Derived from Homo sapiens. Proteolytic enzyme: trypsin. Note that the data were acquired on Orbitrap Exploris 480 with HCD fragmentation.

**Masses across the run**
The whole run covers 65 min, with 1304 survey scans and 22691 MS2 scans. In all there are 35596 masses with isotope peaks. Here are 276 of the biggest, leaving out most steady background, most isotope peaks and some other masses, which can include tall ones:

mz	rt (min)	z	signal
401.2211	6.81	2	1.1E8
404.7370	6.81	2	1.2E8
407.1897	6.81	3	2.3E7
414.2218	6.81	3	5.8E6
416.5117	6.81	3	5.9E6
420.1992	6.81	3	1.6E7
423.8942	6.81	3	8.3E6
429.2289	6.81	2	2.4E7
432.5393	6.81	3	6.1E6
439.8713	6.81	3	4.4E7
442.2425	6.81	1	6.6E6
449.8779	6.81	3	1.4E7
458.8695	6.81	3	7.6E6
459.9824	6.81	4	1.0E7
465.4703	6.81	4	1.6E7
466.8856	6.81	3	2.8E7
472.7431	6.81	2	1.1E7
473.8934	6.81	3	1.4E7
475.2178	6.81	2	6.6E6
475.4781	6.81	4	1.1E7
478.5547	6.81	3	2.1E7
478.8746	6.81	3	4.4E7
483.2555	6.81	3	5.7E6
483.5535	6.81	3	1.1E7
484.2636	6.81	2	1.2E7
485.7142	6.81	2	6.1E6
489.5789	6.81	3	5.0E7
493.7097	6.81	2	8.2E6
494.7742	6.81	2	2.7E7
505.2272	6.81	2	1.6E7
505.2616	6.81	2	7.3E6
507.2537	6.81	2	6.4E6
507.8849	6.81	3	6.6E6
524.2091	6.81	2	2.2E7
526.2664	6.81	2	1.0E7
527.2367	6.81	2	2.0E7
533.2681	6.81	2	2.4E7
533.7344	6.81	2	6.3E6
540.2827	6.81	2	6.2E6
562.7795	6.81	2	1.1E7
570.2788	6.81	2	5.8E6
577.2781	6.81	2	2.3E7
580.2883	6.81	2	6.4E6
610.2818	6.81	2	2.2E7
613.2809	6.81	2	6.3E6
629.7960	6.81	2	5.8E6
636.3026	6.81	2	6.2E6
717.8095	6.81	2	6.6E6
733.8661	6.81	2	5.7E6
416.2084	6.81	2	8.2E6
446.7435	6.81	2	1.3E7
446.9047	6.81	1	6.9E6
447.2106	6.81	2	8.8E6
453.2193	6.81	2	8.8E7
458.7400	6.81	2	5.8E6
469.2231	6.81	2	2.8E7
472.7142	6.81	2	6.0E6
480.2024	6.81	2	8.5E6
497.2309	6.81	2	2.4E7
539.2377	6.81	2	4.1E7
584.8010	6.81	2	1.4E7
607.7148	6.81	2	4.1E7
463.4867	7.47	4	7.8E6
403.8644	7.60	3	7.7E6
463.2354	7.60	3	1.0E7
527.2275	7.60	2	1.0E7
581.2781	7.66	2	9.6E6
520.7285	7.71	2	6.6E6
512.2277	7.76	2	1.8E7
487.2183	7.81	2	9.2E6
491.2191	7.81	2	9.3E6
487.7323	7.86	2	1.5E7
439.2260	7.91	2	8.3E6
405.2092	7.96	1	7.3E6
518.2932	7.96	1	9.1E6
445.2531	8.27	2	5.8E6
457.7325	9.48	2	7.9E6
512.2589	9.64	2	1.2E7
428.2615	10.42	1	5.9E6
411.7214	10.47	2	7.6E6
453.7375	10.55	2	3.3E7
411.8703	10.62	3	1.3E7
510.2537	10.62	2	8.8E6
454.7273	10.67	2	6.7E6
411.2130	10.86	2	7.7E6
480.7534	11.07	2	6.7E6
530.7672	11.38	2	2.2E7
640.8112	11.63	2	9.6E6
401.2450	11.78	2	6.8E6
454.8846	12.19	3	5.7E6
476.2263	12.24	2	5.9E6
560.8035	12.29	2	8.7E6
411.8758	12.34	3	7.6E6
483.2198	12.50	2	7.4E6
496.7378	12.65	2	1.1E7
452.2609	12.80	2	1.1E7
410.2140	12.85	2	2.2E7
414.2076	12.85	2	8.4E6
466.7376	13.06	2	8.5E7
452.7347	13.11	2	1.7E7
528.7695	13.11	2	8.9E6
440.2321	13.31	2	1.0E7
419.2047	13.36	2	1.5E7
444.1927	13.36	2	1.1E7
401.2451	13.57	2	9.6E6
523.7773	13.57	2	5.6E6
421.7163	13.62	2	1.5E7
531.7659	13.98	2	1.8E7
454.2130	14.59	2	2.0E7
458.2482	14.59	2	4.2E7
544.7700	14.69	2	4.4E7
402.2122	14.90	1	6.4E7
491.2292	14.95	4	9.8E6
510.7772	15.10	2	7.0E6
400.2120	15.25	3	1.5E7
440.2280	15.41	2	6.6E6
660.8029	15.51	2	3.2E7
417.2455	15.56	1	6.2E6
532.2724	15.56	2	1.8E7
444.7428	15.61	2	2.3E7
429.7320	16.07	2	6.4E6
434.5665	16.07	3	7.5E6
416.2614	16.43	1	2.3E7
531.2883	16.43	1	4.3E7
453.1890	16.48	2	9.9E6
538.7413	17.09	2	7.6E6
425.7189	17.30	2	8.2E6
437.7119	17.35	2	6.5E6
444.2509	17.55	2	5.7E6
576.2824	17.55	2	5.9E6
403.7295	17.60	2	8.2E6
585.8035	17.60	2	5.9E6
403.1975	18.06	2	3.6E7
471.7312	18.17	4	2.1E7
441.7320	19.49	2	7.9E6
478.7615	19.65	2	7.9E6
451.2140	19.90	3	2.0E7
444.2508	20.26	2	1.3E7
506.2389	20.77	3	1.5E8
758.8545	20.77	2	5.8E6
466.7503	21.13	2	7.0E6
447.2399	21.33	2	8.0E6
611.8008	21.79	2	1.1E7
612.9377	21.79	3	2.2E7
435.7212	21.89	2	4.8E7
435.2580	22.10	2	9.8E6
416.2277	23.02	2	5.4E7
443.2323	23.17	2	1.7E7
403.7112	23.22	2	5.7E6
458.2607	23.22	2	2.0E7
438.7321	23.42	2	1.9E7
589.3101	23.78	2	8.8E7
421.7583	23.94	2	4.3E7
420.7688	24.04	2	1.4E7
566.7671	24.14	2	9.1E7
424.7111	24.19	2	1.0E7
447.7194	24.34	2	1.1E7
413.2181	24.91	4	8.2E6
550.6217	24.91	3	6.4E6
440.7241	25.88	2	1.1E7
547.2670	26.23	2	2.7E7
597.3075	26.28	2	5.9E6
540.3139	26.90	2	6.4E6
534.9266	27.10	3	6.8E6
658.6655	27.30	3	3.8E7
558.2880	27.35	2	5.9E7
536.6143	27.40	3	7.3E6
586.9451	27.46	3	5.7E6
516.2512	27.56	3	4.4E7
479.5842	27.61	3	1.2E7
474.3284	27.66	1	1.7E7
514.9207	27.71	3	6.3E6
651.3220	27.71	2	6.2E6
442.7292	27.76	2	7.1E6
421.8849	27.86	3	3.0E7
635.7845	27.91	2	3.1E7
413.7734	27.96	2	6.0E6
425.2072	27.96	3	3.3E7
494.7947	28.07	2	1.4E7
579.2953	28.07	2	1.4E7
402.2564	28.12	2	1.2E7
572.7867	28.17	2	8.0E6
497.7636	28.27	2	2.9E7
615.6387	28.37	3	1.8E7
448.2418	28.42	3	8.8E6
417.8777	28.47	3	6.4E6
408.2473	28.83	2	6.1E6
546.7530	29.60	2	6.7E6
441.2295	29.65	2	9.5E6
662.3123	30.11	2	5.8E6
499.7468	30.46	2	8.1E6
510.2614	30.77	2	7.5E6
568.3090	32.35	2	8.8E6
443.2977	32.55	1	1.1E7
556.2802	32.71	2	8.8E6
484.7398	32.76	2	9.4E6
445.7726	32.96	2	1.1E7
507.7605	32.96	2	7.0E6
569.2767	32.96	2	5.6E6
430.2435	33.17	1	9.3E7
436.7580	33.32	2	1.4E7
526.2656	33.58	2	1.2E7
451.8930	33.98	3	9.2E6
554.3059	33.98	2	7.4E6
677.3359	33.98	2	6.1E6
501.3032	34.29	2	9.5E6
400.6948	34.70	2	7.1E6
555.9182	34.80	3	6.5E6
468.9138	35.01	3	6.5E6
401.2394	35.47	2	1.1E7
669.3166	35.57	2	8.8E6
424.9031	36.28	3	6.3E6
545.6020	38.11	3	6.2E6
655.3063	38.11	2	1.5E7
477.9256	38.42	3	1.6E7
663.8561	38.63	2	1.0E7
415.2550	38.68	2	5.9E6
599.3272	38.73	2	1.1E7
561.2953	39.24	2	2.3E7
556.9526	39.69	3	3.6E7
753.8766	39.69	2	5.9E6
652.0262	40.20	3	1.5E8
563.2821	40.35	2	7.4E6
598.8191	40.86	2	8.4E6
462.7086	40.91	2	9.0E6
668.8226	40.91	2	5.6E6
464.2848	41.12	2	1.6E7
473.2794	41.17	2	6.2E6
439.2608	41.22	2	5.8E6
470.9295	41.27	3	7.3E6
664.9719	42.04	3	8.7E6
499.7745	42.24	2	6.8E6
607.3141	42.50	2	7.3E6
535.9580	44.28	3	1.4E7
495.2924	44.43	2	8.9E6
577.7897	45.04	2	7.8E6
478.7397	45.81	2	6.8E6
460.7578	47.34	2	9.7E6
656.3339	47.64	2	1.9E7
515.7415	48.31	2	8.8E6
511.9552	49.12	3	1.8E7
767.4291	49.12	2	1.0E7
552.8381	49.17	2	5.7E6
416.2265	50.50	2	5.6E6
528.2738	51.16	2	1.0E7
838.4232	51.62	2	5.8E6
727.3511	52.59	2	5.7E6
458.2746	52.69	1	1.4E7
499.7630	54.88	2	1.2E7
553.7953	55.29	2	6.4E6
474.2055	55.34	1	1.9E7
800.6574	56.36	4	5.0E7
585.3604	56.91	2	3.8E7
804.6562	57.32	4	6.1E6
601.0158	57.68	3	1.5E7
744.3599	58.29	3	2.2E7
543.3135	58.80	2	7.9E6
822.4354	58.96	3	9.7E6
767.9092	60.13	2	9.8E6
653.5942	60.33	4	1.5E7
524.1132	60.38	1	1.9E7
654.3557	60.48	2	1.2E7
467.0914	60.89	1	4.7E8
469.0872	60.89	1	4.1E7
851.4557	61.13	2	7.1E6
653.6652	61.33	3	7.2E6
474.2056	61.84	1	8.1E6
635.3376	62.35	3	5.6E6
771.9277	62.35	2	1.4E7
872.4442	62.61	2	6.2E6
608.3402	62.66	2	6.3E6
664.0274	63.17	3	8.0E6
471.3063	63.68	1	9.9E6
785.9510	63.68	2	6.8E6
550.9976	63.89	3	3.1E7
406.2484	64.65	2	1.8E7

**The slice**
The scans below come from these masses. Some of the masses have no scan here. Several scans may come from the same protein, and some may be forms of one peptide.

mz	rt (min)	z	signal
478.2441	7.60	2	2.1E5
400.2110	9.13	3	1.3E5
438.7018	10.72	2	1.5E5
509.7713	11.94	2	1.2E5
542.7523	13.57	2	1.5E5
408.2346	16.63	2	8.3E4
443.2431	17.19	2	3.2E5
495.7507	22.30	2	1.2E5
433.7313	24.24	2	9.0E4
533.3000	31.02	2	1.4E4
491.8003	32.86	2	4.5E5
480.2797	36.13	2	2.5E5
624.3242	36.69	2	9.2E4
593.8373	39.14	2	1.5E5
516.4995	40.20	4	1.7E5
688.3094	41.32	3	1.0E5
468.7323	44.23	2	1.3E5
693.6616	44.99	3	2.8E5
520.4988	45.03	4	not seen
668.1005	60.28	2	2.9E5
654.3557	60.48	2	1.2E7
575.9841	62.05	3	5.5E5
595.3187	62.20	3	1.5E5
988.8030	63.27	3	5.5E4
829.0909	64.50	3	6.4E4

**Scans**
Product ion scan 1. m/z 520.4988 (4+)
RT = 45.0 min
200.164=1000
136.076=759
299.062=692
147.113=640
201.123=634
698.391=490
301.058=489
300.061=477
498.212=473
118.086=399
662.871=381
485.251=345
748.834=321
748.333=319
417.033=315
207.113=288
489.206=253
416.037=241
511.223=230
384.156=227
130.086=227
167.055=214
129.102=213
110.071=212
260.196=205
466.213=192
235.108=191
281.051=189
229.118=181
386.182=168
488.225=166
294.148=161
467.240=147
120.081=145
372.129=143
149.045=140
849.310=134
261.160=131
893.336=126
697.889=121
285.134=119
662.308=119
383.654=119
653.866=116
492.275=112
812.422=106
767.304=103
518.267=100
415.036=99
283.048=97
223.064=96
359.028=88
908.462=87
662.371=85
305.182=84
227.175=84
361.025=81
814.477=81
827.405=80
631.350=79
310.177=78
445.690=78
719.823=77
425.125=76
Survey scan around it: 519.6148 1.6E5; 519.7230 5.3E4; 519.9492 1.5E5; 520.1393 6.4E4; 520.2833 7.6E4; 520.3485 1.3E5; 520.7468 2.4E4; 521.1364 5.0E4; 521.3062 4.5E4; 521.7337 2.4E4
Assignments:
mz,ion
147.113,y1 +K
310.177,y2 +Y
908.462,y7
662.308,y10 2+ +DYH
719.823,y11 2+ +D
748.333,y12 2+ +G
285.134,b2 +HF
386.182,b3 +T
485.251,b4 +V
129.102,y1-H2O
130.086,y1-NH3
467.240,b4-H2O
110.071,imm(H)
120.081,imm(F)
136.076,imm(Y)
748.834,y12 2+ iso1
Sequences that fit:
  HFTVVGDDYHAWNINYK	0.99

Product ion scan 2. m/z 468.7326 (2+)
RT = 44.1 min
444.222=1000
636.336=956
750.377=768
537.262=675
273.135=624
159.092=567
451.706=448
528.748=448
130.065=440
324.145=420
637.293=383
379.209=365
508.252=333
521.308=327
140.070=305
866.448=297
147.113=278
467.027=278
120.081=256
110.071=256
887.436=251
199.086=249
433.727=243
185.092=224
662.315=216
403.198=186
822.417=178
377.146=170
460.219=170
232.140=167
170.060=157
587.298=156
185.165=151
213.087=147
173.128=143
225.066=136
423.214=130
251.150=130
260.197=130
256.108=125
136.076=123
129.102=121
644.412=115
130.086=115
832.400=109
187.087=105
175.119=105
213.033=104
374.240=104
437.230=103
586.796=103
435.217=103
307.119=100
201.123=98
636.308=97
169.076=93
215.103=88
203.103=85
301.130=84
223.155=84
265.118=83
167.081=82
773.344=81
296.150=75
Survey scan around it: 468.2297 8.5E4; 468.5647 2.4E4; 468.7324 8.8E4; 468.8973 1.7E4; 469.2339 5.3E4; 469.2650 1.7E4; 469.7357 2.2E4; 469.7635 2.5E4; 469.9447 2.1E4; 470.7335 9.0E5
Assignments:
mz,ion
147.113,y1 +K
260.197,y2 +L
374.240,y3 +N
521.308,y4 +F
636.336,y5 +D
822.417,y6 +W
301.130,b2 +NW
129.102,y1-H2O
130.086,y1-NH3
403.198,y6-NH3 2+
273.135,a2
460.219,precursor-NH3 2+
377.146,int DFN
120.081,imm(F)
159.092,imm(W)
Sequences that fit:
  NWDFNLK	0.99

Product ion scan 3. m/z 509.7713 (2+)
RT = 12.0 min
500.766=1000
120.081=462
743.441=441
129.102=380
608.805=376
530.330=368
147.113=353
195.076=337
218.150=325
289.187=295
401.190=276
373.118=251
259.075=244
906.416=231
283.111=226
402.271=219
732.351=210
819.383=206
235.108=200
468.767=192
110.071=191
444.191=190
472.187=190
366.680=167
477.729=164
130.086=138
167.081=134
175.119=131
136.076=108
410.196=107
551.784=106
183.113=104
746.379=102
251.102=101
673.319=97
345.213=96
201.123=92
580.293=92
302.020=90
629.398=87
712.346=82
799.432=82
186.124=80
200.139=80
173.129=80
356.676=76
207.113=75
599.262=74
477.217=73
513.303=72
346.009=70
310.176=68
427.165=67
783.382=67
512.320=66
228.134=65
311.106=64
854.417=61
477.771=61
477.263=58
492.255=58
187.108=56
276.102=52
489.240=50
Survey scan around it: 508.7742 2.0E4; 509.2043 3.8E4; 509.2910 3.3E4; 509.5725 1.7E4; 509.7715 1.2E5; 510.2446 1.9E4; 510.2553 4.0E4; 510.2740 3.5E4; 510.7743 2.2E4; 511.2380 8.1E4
Assignments:
mz,ion
147.113,y1 +K
218.150,y2 +A
289.187,y3 +A
402.271,y4 +L
530.330,y5 +Q
629.398,y6 +V
743.441,y7 +N
276.102,b2 +QM[+15.9949]
129.102,y1-H2O
130.086,y1-NH3
200.139,y2-H2O
201.123,y2-NH3
513.303,y5-NH3
259.075,b2-NH3
373.118,b3-NH3
472.187,b4-NH3
599.262,b5-H2O
712.346,b6-H2O
783.382,b7-H2O
854.417,b8-H2O
477.771,precursor-CH4SO 2+
500.766,precursor-H2O 2+
228.134,int VQ
Sequences that fit:
  QM[+15.9949]NVQLAAK	0.99

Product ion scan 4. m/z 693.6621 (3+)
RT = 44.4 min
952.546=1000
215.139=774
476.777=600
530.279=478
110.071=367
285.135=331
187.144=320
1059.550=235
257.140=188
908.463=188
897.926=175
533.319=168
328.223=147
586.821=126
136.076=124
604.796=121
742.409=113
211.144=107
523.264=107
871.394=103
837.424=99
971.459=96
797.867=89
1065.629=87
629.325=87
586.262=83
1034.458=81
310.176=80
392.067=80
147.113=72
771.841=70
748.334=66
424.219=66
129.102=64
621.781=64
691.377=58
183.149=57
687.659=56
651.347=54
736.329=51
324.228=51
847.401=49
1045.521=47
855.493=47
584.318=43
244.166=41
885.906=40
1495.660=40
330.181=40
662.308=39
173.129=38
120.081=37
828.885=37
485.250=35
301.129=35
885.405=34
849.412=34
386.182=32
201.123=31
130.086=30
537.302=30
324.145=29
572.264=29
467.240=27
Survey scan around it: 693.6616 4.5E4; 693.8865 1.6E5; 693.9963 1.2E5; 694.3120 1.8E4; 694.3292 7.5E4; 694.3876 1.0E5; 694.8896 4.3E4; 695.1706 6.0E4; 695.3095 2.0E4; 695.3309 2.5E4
The same neutral mass as scan 1, in a different charge state. Shared peaks include that scan's b2, b3, b4, y1, y2, y7, y10 2+ and y12 2+.
Assignments:
mz,ion
147.113,y1 +K
310.176,y2 +Y
424.219,y3 +N
537.302,y4 +I
651.347,y5 +N
837.424,y6 +W
908.463,y7 +A
1045.521,y8 +H
523.264,y8 2+
604.796,y9 2+ +Y
662.308,y10 2+ +D
1495.660,y12 +GD
748.334,y12 2+
797.867,y13 2+ +V
847.401,y14 2+ +V
897.926,y15 2+ +T
971.459,y16 2+ +F
285.135,b2 +HF
386.182,b3 +T
485.250,b4 +V
584.318,b5 +V
871.394,b8 +GDD
1034.458,b9 +Y
586.262,b10 2+ +H
621.781,b11 2+ +A
771.841,b13 2+ +WN
885.405,b15 2+ +IN
129.102,y1-H2O
130.086,y1-NH3
467.240,b4-H2O
257.140,a2
687.659,precursor-H2O 3+
110.071,imm(H)
120.081,imm(F)
136.076,imm(Y)
885.906,b15 2+ iso1
Sequences that fit:
  HFTVVGDDYHAWNINYK	0.99

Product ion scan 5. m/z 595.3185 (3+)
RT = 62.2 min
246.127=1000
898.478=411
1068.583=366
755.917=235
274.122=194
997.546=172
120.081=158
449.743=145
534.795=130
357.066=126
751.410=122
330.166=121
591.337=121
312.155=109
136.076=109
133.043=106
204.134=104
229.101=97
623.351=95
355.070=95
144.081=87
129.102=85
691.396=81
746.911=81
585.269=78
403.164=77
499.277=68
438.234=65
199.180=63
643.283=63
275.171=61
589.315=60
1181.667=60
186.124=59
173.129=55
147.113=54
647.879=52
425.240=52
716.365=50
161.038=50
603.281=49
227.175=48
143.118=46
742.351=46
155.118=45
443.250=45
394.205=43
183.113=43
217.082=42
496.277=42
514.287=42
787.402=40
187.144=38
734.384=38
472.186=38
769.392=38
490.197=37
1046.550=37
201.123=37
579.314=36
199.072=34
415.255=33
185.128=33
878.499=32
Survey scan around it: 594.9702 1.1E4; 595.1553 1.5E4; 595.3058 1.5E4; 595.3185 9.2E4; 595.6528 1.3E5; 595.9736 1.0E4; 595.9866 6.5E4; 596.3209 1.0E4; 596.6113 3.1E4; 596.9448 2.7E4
Assignments:
mz,ion
147.113,y1 +K
204.134,y2 +G
275.171,y3 +A
438.234,y4 +Y
623.351,y5 +K[+57.0215]
751.410,y6 +Q
898.478,y7 +F
449.743,y7 2+
997.546,y8 +V
499.277,y8 2+
1068.583,y9 +A
534.795,y9 2+
1181.667,y10 +I
591.337,y10 2+
647.879,y11 2+ +L
691.396,y12 2+ +S
755.917,y13 2+ +E
274.122,b2 +C[+57.0215]I
403.164,b3 +E
490.197,b4 +S
603.281,b5 +L
716.365,b6 +I
787.402,b7 +A
129.102,y1-H2O
186.124,y2-H2O
734.384,y6-NH3
746.911,y13-H2O 2+
472.186,b4-H2O
585.269,b5-H2O
769.392,b7-H2O
133.043,a1
246.127,a2
589.315,precursor-H2O 3+
173.129,int SL-CO
183.113,int SL-H2O
185.128,int IA
199.072,int ES-H2O
199.180,int LI-CO
201.123,int SL
217.082,int ES
227.175,int LI
312.155,int IES-H2O
330.166,int IES
443.250,int IESL
120.081,imm(F)
136.076,imm(Y)
Sequences that fit:
  C[+57.0215]IESLIAVFQK[+57.0215]YAGK	0.90

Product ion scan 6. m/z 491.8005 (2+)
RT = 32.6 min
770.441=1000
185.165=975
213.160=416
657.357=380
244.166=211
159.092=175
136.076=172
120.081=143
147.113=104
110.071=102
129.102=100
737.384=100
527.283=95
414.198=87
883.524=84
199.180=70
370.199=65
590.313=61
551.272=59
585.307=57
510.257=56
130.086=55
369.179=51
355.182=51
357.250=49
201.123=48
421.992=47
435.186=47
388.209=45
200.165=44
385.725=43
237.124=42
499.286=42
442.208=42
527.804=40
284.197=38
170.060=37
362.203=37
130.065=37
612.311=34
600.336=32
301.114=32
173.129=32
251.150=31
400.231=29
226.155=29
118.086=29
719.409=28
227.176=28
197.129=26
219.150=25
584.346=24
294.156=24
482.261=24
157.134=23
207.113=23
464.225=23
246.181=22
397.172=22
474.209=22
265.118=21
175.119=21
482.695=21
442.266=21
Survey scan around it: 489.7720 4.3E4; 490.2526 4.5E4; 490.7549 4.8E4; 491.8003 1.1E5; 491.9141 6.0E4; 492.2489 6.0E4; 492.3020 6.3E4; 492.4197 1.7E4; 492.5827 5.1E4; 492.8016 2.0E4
Assignments:
mz,ion
147.113,y1 +K
244.166,y2 +P
357.250,y3 +L
600.336,y5 +NE
657.357,y6 +G
770.441,y7 +L
385.725,y7 2+
883.524,y8 +I
442.266,y8 2+
213.160,b2 +VI
129.102,y1-H2O
130.086,y1-NH3
226.155,y2-H2O
185.165,a2
199.180,int IL-CO
227.176,int IL
284.197,int ILG
301.114,int GNE
414.198,int LGNE
Sequences that fit:
  VILGNELPK	0.99

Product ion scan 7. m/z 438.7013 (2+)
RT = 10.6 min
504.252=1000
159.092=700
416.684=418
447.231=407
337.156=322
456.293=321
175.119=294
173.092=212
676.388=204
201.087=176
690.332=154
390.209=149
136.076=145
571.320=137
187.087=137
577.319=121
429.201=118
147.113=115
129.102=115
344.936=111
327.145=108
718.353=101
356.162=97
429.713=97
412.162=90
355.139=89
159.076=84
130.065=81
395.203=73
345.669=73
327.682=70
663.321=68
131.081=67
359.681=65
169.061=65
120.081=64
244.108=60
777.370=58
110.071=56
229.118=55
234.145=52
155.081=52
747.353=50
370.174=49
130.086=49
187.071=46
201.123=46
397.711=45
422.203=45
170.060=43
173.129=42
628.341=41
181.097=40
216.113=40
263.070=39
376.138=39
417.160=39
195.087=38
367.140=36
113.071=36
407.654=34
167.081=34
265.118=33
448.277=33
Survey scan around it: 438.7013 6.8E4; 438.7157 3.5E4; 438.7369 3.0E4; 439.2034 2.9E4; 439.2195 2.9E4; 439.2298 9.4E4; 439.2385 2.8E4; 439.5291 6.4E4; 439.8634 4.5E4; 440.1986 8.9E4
Assignments:
mz,ion
175.119,y1 +R
390.209,y4 +GGT
447.231,y5 +G
504.252,y6 +G
690.332,y7 +W
345.669,y7 2+
747.353,y8 +G
187.071,b2 +EG
337.156,y7-NH3 2+
169.061,b2-H2O
355.139,b3-H2O
412.162,b4-H2O
159.076,a2
216.113,int GW-CO
244.108,int GW
159.092,imm(W)
Sequences that fit:
  EGWGGGGTR	0.99
Probably mixed in: AEVETISK [z=2] - y1 147.113, b2 201.087, y2 234.145, b4 429.201, y4 448.277, y5 577.319, y6 676.388

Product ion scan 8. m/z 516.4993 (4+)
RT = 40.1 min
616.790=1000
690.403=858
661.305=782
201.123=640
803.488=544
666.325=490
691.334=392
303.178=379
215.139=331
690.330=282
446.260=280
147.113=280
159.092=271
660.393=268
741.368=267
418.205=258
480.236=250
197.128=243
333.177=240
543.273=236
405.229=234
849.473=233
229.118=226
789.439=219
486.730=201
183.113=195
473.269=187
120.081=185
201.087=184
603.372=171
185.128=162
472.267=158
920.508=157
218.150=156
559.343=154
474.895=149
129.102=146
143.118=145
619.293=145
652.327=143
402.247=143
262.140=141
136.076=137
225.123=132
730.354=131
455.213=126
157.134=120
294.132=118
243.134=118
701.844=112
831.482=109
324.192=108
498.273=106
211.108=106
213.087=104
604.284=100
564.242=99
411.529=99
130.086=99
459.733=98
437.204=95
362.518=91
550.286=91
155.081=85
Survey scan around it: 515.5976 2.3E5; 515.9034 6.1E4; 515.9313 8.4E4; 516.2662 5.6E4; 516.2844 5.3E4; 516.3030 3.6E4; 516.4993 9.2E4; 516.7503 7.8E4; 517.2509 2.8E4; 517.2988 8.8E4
Assignments:
mz,ion
303.178,y2 +QR
418.205,y3 +D
604.284,y4 +W
661.305,y5 +G
564.242,b4
486.730,b8 2+
543.273,b9 2+ +L
362.518,b9 3+
616.790,b10 2+ +M[+15.9949]
411.529,b10 3+
666.325,b11 2+ +V
701.844,b12 2+ +A
730.354,b13 2+ +G
294.132,y4-NH3 2+
741.368,y13-H2O 2+
136.076,imm(Y)
159.092,imm(W)
Sequences that fit:
  YREDLSAHLM[+15.9949]VAGWDQR	0.99

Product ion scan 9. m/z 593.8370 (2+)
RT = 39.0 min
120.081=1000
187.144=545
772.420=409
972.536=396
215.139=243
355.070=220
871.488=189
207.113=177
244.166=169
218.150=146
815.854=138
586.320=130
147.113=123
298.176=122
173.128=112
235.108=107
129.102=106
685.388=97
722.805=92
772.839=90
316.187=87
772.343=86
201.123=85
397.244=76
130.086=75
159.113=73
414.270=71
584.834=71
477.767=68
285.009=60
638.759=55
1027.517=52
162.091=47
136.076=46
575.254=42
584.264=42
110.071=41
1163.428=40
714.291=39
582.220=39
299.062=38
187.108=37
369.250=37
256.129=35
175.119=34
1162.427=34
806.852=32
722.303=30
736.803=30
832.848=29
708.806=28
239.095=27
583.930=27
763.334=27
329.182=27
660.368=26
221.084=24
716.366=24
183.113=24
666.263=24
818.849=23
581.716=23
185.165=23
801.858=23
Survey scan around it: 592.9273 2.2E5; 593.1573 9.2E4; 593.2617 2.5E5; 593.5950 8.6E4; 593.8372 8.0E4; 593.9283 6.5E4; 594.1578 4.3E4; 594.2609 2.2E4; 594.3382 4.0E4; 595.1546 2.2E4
Assignments:
mz,ion
147.113,y1 +K
244.166,y2 +P
414.270,y4 +GL
586.320,y6 +GD
685.388,y7 +V
772.420,y8 +S
871.488,y9 +V
972.536,y10 +T
215.139,b2 +TL
316.187,b3 +T
129.102,y1-H2O
130.086,y1-NH3
477.767,y10-H2O 2+
298.176,b3-H2O
397.244,b4-H2O
187.144,a2
584.834,precursor-H2O 2+
159.113,int VS-CO
173.128,int TV-CO
183.113,int TV-H2O
187.108,int VS
201.123,int TV
Sequences that fit:
  TLTVSVGDGLPK	0.99

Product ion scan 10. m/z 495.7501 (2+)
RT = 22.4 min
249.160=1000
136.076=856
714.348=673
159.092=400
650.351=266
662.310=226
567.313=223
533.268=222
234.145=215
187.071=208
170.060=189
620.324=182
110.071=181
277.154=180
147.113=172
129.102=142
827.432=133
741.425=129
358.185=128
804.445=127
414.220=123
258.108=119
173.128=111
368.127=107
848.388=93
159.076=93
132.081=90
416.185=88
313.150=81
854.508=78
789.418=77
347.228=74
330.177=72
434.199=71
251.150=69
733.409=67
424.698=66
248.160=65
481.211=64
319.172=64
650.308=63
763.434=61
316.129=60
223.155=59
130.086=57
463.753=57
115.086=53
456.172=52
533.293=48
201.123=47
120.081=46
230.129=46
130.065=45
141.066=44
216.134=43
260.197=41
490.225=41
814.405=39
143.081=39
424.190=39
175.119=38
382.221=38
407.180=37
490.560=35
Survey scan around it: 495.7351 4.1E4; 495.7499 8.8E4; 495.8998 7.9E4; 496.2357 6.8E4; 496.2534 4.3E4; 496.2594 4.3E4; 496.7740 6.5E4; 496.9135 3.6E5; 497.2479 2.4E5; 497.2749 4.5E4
Assignments:
mz,ion
147.113,y1 +K
234.145,y2 +S
347.228,y3 +I
567.313,y5 +GY
714.348,y6 +M[+15.9949]
827.432,y7 +I
414.220,y7 2+
277.154,b2 +YI
424.190,b3 +M[+15.9949]
481.211,b4 +G
129.102,y1-H2O
130.086,y1-NH3
216.134,y2-H2O
650.351,y6-CH4SO
763.434,y7-CH4SO
382.221,y7-CH4SO 2+
249.160,a2
463.753,precursor-CH4SO 2+
173.128,int IS-CO
201.123,int IS
368.127,int M[+15.9949]GY
136.076,imm(Y)
Sequences that fit:
  YIM[+15.9949]GYISK	0.99
Probably mixed in: GEALSALDSK [z=2] - b2 187.071, b3 258.108, y5 533.293, y6 620.324, y7 733.409, y8 804.445

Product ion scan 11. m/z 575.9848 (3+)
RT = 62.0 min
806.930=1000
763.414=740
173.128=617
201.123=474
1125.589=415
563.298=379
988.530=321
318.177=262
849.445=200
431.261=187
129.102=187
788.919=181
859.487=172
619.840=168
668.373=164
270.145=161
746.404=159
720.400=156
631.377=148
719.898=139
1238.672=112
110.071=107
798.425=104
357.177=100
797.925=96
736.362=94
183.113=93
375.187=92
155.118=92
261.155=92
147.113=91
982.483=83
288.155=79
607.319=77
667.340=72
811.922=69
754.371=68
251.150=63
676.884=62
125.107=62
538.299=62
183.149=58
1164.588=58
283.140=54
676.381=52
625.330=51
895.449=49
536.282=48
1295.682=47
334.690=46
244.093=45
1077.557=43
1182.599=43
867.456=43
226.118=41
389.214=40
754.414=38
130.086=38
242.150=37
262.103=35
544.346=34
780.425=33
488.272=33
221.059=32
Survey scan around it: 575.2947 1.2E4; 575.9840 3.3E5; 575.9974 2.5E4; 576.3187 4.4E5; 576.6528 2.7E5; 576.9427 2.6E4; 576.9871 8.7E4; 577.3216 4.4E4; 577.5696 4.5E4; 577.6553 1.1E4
Assignments:
mz,ion
147.113,y1 +K
261.155,y2 +N
318.177,y3 +G
431.261,y4 +L
544.346,y5 +I
631.377,y6 +S
746.404,y7 +D
859.487,y8 +I
988.530,y9 +E
1125.589,y10 +H
563.298,y10 2+
1238.672,y11 +I
619.840,y11 2+
676.381,y12 2+ +I
719.898,y13 2+ +S
763.414,y14 2+ +S
806.930,y15 2+ +S
201.123,b2 +LS
288.155,b3 +S
375.187,b4 +S
488.272,b5 +I
867.456,b8 +IHE
1182.599,b11 +IDS
1295.682,b12 +I
129.102,y1-H2O
130.086,y1-NH3
754.414,y14-H2O 2+
797.925,y15-H2O 2+
183.113,b2-H2O
270.145,b3-H2O
357.177,b4-H2O
720.400,b7-H2O
849.445,b8-H2O
1077.557,b10-H2O
1164.588,b11-H2O
173.128,a2
244.093,int SSS-H2O
251.150,int IH
262.103,int SSS
110.071,imm(H)
676.884,y12 2+ iso1
798.425,y15-H2O 2+ iso1
Sequences that fit:
  LSSSIIHEIDSILGNK	0.99

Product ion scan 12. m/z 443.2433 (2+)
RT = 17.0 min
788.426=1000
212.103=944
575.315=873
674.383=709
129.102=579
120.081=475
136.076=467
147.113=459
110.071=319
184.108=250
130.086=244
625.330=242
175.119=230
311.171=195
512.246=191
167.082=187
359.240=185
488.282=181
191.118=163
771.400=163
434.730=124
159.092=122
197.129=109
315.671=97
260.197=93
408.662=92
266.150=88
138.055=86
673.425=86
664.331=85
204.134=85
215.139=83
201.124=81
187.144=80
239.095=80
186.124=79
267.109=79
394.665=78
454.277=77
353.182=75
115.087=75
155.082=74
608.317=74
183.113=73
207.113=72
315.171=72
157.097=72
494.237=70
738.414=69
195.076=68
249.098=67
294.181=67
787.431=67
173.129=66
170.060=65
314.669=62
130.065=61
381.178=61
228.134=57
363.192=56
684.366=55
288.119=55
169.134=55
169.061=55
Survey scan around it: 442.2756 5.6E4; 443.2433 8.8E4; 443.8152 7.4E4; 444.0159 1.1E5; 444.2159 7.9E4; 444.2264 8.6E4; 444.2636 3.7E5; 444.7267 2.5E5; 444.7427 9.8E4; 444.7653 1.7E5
Assignments:
mz,ion
175.119,y1 +R
359.240,y3 +AL
488.282,y4 +E
575.315,y5 +S
674.383,y6 +V
788.426,y7 +N
212.103,b2 +PN
311.171,b3 +V
771.400,y7-NH3
195.076,b2-NH3
381.178,b4-NH3
184.108,a2
434.730,precursor-NH3 2+
288.119,int SEA
Sequences that fit:
  PNVSEALR	0.99

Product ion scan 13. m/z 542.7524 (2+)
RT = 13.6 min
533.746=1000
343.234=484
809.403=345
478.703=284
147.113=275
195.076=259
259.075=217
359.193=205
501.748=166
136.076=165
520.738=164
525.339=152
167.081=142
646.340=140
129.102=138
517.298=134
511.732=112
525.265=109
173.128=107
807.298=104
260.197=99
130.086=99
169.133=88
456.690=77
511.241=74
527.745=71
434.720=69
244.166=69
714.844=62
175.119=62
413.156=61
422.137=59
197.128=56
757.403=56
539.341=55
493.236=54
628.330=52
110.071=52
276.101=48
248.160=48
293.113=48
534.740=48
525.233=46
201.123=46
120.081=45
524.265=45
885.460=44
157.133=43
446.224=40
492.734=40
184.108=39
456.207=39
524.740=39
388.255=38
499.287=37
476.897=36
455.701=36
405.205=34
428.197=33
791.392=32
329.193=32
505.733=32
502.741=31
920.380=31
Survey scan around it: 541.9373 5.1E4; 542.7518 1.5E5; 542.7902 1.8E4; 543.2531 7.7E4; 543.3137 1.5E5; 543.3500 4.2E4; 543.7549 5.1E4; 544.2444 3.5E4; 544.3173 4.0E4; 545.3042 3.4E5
Assignments:
mz,ion
147.113,y1 +K
260.197,y2 +I
388.255,y3 +Q
517.298,y4 +E
646.340,y5 +E
809.403,y6 +Y
405.205,y6 2+
276.101,b2 +QM[+15.9949]
129.102,y1-H2O
130.086,y1-NH3
499.287,y4-H2O
628.330,y5-H2O
791.392,y6-H2O
259.075,b2-NH3
422.137,b3-NH3
807.298,b6-H2O
920.380,b7-H2O
533.746,precursor-H2O 2+
293.113,int YE
136.076,imm(Y)
Sequences that fit:
  QM[+15.9949]YEEQIK	0.99

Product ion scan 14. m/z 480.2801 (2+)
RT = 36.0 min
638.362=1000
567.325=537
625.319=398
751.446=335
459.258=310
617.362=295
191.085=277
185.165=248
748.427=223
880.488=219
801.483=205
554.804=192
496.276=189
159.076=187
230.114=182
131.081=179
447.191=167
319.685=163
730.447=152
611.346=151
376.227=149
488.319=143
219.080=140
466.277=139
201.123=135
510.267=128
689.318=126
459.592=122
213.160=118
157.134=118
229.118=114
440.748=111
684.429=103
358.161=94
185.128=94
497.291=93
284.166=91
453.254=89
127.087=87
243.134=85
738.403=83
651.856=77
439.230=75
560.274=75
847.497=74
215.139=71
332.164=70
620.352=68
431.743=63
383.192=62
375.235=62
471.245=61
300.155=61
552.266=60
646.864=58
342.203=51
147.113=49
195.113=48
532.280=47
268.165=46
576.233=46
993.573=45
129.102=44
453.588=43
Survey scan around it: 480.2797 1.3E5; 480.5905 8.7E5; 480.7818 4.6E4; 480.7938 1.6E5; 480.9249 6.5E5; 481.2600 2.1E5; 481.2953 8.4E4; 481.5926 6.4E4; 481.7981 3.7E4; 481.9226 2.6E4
Assignments:
mz,ion
375.235,y3 +SLR
488.319,y4 +I
617.362,y5 +E
730.447,y6 +L
801.483,y7 +A
159.076,b2 +SA
230.114,b3 +A
131.081,a2
Sequences that fit:
  SAALEISLR	0.99
Probably mixed in: M[+15.9949]ALDIEIATYRK [z=3] - y1 147.113, b2 219.080, b3 332.164, b4 447.191, y3 466.277, b5 560.274, y4 567.325, y5 638.362, b6 689.318, y6 751.446, y7 880.488, y8 993.573

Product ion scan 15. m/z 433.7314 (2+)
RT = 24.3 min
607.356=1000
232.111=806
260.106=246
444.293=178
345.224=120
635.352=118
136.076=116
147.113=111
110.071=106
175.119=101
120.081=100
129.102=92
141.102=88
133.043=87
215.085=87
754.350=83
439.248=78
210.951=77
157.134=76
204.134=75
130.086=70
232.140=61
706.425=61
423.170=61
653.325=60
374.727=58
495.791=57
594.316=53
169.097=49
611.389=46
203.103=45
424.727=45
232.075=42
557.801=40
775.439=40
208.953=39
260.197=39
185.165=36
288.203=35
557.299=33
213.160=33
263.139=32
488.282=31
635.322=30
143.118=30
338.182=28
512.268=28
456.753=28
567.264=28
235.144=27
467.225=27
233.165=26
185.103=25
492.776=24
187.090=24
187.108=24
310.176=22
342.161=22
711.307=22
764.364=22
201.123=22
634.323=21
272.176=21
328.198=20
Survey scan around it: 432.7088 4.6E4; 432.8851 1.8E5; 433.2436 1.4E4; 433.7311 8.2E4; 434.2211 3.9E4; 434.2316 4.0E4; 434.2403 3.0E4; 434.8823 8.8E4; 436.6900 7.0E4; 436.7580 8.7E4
Assignments:
mz,ion
175.119,y1 +R
232.140,y2 +G
345.224,y3 +I
444.293,y4 +V
607.356,y5 +Y
706.425,y6 +V
260.106,b2 +C[+57.0215]V
423.170,b3 +Y
635.322,b5 +VI
328.198,y3-NH3
133.043,a1
232.111,a2
424.727,precursor-H2O 2+
185.165,int VI-CO
213.160,int VI
235.144,int VY-CO
263.139,int VY
136.076,imm(Y)
Sequences that fit:
  C[+57.0215]VYVIGR	0.99

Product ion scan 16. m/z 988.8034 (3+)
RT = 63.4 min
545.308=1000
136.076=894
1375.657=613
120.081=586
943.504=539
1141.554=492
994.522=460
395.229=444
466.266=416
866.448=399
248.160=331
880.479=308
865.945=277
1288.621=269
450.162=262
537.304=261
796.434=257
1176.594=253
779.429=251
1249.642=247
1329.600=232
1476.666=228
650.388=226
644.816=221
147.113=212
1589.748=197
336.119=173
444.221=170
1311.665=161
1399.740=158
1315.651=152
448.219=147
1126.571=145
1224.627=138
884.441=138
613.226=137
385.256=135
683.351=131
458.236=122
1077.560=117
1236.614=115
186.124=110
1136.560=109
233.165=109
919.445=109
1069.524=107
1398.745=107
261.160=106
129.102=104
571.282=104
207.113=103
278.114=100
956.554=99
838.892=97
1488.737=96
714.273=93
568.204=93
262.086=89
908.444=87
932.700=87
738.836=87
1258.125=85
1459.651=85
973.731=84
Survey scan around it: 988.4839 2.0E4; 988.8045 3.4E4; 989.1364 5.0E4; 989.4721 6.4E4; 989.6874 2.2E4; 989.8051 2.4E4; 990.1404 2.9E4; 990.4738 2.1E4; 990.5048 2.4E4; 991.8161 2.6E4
Assignments:
mz,ion
147.113,y1 +K
248.160,y2 +T
395.229,y3 +F
466.266,y4 +A
537.304,y5 +A
650.388,y6 +L
779.429,y7 +E
880.479,y8 +T
994.522,y9 +N
1141.554,y10 +M[+15.9949]
571.282,y10 2+
1288.621,y11 +F
644.816,y11 2+
1375.657,y12 +S
1488.737,y13 +L
1069.524,y18 2+
1176.594,y20 2+ +TL
1258.125,y21 2+ +Y
336.119,b3 +DGY
450.162,b4 +N
613.226,b5 +Y
714.273,b6 +T
1329.600,b11
1476.666,b12 +F
738.836,b12 2+
1589.748,b13 +L
838.892,b14 2+ +S
129.102,y1-H2O
1077.560,y10-CH4SO
1224.627,y11-CH4SO
1311.665,y12-CH4SO
1459.651,b12-NH3
233.165,int FL-CO
261.160,int FL
262.086,int M[+15.9949]N
278.114,int YN
120.081,imm(F)
136.076,imm(Y)
Sequences that fit:
  DGYNYTLSK[+57.0215]TEFLSFM[+15.9949]NTELAAFTK	0.70

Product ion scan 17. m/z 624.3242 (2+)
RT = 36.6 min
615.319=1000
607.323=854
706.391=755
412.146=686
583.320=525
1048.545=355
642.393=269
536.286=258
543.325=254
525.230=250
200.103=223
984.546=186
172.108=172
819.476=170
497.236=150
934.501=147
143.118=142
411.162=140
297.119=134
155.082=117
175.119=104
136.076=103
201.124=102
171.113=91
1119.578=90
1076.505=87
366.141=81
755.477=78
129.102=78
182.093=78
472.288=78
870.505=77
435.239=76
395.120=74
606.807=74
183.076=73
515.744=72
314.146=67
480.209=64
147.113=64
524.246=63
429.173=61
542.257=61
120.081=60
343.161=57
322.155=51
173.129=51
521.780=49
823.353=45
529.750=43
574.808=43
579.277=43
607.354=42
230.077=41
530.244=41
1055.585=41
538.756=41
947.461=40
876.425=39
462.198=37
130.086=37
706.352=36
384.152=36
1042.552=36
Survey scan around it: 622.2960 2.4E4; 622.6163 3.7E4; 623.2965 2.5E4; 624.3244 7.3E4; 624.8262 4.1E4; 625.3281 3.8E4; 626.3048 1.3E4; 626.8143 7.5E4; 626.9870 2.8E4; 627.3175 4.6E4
Assignments:
mz,ion
175.119,y1 +R
322.155,y2 +M[+15.9949]
435.239,y3 +L
536.286,y4 +T
607.323,y5 +A
706.391,y6 +V
819.476,y7 +L
934.501,y8 +D
1048.545,y9 +N
1119.578,y10 +A
200.103,b2 +QA
314.146,b3 +N
429.173,b4 +D
542.257,b5 +L
472.288,y4-CH4SO
543.325,y5-CH4SO
642.393,y6-CH4SO
755.477,y7-CH4SO
870.505,y8-CH4SO
984.546,y9-CH4SO
1055.585,y10-CH4SO
182.093,b2-H2O
183.076,b2-NH3
297.119,b3-NH3
411.162,b4-H2O
412.146,b4-NH3
524.246,b5-H2O
525.230,b5-NH3
172.108,a2
615.319,precursor-H2O 2+
143.118,int VA-CO
171.113,int VA
230.077,int ND
343.161,int NDL
Sequences that fit:
  QANDLVATLM[+15.9949]R	0.99

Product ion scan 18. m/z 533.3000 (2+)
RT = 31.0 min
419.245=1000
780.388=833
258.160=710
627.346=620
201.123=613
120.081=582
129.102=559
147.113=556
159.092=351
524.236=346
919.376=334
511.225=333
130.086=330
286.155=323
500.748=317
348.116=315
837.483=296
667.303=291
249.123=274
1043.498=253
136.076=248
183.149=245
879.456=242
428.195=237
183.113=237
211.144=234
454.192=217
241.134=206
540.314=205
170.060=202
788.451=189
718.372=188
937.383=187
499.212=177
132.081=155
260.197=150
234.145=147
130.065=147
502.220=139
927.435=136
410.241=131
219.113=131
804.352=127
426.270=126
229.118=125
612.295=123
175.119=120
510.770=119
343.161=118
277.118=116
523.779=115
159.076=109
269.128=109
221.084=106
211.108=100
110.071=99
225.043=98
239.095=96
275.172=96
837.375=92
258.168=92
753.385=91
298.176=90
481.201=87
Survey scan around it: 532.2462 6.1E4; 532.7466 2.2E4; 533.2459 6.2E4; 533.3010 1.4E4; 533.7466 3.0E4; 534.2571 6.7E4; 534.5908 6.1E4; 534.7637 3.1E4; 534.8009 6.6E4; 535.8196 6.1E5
Assignments:
mz,ion
147.113,y1 +K
275.172,y2 +Q
540.314,y5 +PPA
627.346,y6 +S
837.483,y8 +PL
419.245,y8 2+
229.118,b2 +DI
129.102,y1-H2O
130.086,y1-NH3
410.241,y8-H2O 2+
211.108,b2-H2O
201.123,a2
298.176,a3
Sequences that fit:
  DIPLSPPAQK	0.98

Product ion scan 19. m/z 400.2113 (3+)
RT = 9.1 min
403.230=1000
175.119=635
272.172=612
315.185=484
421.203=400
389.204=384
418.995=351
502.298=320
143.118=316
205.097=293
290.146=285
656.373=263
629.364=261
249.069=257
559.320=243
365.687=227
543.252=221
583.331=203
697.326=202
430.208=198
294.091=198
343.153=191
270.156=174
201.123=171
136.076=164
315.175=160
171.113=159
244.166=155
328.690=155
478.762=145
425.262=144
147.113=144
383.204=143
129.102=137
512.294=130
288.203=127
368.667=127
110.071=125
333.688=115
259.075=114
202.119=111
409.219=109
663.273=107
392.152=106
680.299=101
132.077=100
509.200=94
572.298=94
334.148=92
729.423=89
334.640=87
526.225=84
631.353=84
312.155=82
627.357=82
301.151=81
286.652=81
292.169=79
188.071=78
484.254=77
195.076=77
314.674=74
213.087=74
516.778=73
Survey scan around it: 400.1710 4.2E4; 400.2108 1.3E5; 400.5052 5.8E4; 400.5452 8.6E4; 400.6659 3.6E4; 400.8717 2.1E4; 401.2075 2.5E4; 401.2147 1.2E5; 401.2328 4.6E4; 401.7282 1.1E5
Assignments:
mz,ion
175.119,y1 +R
290.146,y2 +D
403.230,y3 +L
202.119,y3 2+
502.298,y4 +V
559.320,y5 +G
656.373,y6 +P
328.690,y6 2+
478.762,y8 2+ +K[+57.0215]D
543.252,b4
697.326,b6 +PG
526.225,b4-NH3
680.299,b6-NH3
Sequences that fit:
  NQK[+57.0215]DPGVLDR	0.70

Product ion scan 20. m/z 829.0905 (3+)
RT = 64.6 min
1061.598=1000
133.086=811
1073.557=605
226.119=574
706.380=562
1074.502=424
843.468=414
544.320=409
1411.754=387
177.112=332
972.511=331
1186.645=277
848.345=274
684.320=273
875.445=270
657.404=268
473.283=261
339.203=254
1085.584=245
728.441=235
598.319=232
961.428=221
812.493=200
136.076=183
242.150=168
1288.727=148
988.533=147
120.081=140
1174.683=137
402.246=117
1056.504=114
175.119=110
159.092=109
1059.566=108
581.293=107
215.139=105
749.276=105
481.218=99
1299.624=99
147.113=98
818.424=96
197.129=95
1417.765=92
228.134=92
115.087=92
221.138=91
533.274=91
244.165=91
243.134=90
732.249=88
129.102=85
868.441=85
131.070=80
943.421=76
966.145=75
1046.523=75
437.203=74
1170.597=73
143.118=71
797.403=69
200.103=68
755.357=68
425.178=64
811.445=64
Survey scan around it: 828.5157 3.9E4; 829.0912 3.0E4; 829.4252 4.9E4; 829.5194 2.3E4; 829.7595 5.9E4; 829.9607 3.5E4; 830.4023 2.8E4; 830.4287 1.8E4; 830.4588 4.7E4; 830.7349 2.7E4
Assignments:
mz,ion
175.119,y1 +R
402.246,y3 +NL
473.283,y4 +A
544.320,y5 +A
657.404,y6 +I
728.441,y7 +A
843.468,y8 +D
972.511,y9 +E
1073.557,y10 +T
1186.645,y11 +I
1411.754,y13 +PQ
706.380,y13 2+
749.276,b7
848.345,b8 +V
961.428,b9 +L
1299.624,b12 +LPQ
1170.597,y22-NH3 2+
732.249,b7-NH3
943.421,b9-H2O
1056.504,b10-H2O
197.129,int IT-H2O
215.139,int IT
226.119,int PQ
228.134,int NL
339.203,int LPQ
684.320,int PQITED
Sequences that fit:
  QSGVDDM[+15.9949]VLLPQITEDAIAANLR	0.99
Probably mixed in: AAVENLPTFLVELSR [z=2] - b3 242.150, b6 598.319, y9 1061.598, y10 1174.683, y11 1288.727, y12 1417.765

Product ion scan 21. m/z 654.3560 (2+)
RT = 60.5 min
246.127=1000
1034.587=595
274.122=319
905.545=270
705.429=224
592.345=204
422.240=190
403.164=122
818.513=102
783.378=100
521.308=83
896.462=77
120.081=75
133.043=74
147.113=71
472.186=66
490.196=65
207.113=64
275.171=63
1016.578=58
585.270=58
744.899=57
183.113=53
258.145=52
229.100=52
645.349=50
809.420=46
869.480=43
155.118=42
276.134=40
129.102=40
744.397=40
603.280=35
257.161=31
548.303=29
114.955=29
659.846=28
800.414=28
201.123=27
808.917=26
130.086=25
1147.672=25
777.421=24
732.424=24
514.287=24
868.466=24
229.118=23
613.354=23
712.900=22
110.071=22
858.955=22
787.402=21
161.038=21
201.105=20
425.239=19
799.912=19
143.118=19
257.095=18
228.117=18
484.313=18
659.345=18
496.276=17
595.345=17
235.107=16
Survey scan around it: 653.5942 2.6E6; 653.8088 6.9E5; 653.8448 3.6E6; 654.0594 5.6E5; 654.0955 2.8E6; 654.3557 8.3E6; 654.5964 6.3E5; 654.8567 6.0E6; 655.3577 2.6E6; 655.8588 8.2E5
Against scan 5, this peptide measures about 476.24 Da lighter. Recurring here: that scan's b2, b3, b4, b5, b7 and y1. Moved by the same mass: that scan's y6 to 275.171 (y2 here), y7 to 422.240 (y3 here), y8 to 521.308 (y4 here), y9 to 592.345 (y5 here), y10 to 705.429 (y6 here).
Assignments:
mz,ion
147.113,y1 +K
275.171,y2 +Q
422.240,y3 +F
521.308,y4 +V
592.345,y5 +A
705.429,y6 +I
818.513,y7 +L
905.545,y8 +S
1034.587,y9 +E
1147.672,y10 +I
274.122,b2 +C[+57.0215]I
403.164,b3 +E
490.196,b4 +S
603.280,b5 +L
787.402,b7 +IA
129.102,y1-H2O
130.086,y1-NH3
257.161,y2-H2O
258.145,y2-NH3
1016.578,y9-H2O
472.186,b4-H2O
585.270,b5-H2O
868.466,b8-H2O
133.043,a1
246.127,a2
645.349,precursor-H2O 2+
183.113,int SL-H2O
201.123,int SL
276.134,int FQ
120.081,imm(F)
Sequences that fit:
  C[+57.0215]IESLIAVFQK	0.99
Probably mixed in: VIHDNFGIVEGLM[+15.9949]TTVHAITATQK [z=4] - y5 548.303, y7 732.424, b7 783.378, y8 869.480, b8 896.462

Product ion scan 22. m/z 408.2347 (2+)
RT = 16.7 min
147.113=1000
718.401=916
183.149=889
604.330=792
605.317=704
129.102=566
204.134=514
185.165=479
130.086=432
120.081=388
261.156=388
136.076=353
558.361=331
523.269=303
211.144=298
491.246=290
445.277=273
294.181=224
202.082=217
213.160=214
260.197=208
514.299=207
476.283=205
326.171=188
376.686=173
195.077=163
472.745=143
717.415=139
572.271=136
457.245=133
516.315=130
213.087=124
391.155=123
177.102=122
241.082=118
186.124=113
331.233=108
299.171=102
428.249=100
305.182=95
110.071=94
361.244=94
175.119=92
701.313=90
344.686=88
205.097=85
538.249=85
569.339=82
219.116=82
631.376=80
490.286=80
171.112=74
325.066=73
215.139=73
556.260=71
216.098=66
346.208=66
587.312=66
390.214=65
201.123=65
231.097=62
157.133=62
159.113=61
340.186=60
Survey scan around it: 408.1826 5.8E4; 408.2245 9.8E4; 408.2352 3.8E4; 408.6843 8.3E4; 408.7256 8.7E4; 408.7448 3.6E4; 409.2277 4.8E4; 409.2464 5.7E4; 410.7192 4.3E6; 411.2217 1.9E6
Assignments:
mz,ion
175.119,y1 +R
476.283,y4 +TLS
605.317,y5 +E
718.401,y6 +L
211.144,b2 +PL
340.186,b3 +E
587.312,y5-H2O
183.149,a2
Sequences that fit:
  PLETLSR	0.30
  PIETLSR	0.25
  LEQNALK	0.05

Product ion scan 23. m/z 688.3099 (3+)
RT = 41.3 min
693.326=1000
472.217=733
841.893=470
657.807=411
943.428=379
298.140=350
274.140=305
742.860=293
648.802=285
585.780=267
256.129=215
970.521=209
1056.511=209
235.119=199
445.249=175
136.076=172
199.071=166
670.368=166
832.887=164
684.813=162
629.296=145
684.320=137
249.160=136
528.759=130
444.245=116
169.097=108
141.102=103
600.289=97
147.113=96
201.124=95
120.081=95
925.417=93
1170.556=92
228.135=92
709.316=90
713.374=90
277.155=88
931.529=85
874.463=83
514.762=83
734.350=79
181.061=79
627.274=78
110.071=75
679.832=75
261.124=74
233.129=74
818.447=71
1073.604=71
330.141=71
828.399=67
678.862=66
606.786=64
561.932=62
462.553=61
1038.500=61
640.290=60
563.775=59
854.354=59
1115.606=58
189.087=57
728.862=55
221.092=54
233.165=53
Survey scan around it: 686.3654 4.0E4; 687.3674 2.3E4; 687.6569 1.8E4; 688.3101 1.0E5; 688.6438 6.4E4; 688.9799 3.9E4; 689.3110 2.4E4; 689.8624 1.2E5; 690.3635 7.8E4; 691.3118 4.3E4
Assignments: none
Sequences that fit: no confident match

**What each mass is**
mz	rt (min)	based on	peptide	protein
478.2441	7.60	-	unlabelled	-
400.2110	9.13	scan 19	NQK[+57.0215]DPGVLDR (uncertain)	S100A11, if the peptide is right
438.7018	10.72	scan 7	EGWGGGGTR	MYO1F
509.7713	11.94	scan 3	QM[+15.9949]NVQLAAK	HVCN1
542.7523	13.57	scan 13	QM[+15.9949]YEEQIK	ARHGAP25
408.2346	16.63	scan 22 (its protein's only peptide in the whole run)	PLETLSR (only a guess)	HUWE1 (or a close relative), if the peptide is right (rests on one peptide)
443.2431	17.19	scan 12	PNVSEALR	KGD4
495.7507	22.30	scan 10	YIM[+15.9949]GYISK	MYO1F
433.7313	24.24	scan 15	C[+57.0215]VYVIGR	MYO1F
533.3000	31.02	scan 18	DIPLSPPAQK	ARHGAP25
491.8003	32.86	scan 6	VILGNELPK	PSMB9
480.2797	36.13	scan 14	SAALEISLR	ARHGAP25
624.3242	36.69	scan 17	QANDLVATLM[+15.9949]R	MYO1F
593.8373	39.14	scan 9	TLTVSVGDGLPK	MYO1F
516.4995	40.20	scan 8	YREDLSAHLM[+15.9949]VAGWDQR	PSMB9
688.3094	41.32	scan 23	unlabelled	-
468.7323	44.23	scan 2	NWDFNLK	ARHGAP25
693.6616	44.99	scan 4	HFTVVGDDYHAWNINYK	HVCN1
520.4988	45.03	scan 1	HFTVVGDDYHAWNINYK	HVCN1
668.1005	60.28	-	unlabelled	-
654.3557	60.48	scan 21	C[+57.0215]IESLIAVFQK	S100A11
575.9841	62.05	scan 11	LSSSIIHEIDSILGNK	KCNAB2
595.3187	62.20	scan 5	C[+57.0215]IESLIAVFQK[+57.0215]YAGK	S100A11
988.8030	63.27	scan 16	DGYNYTLSK[+57.0215]TEFLSFM[+15.9949]NTELAAFTK (uncertain)	S100A11, if the peptide is right
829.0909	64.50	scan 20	QSGVDDM[+15.9949]VLLPQITEDAIAANLR	MYO1F

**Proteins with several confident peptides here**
- Scans 1, 3 and 4: 2 peptides of Voltage-gated hydrogen channel 1 (HVCN1, Q96D96). These scans cover residues 27-43 and 233-241 of its 273 residues.
- Scans 2, 13, 14 and 18: 4 peptides of Rho GTPase-activating protein 25 (ARHGAP25, P42331). These scans cover residues 8-14, 358-367, 569-576 and 603-611 of its 645 residues.
- Scans 5 and 21: 2 peptides of Protein S100-A11 (S100A11, P31949). These scans cover residues 13-27 of its 105 residues. Scans 16 and 19 may belong here too.
- Scans 6 and 8: 2 peptides of Proteasome subunit beta type-9 (PSMB9, P28065). These scans cover residues 110-126 and 207-215 of its 219 residues.
- Scans 7, 9, 10, 15, 17 and 20: 6 peptides of Unconventional myosin-If (MYO1F, O00160). These scans cover residues 16-38, 122-129, 566-576, 788-794, 882-890 and 910-921 of its 1098 residues.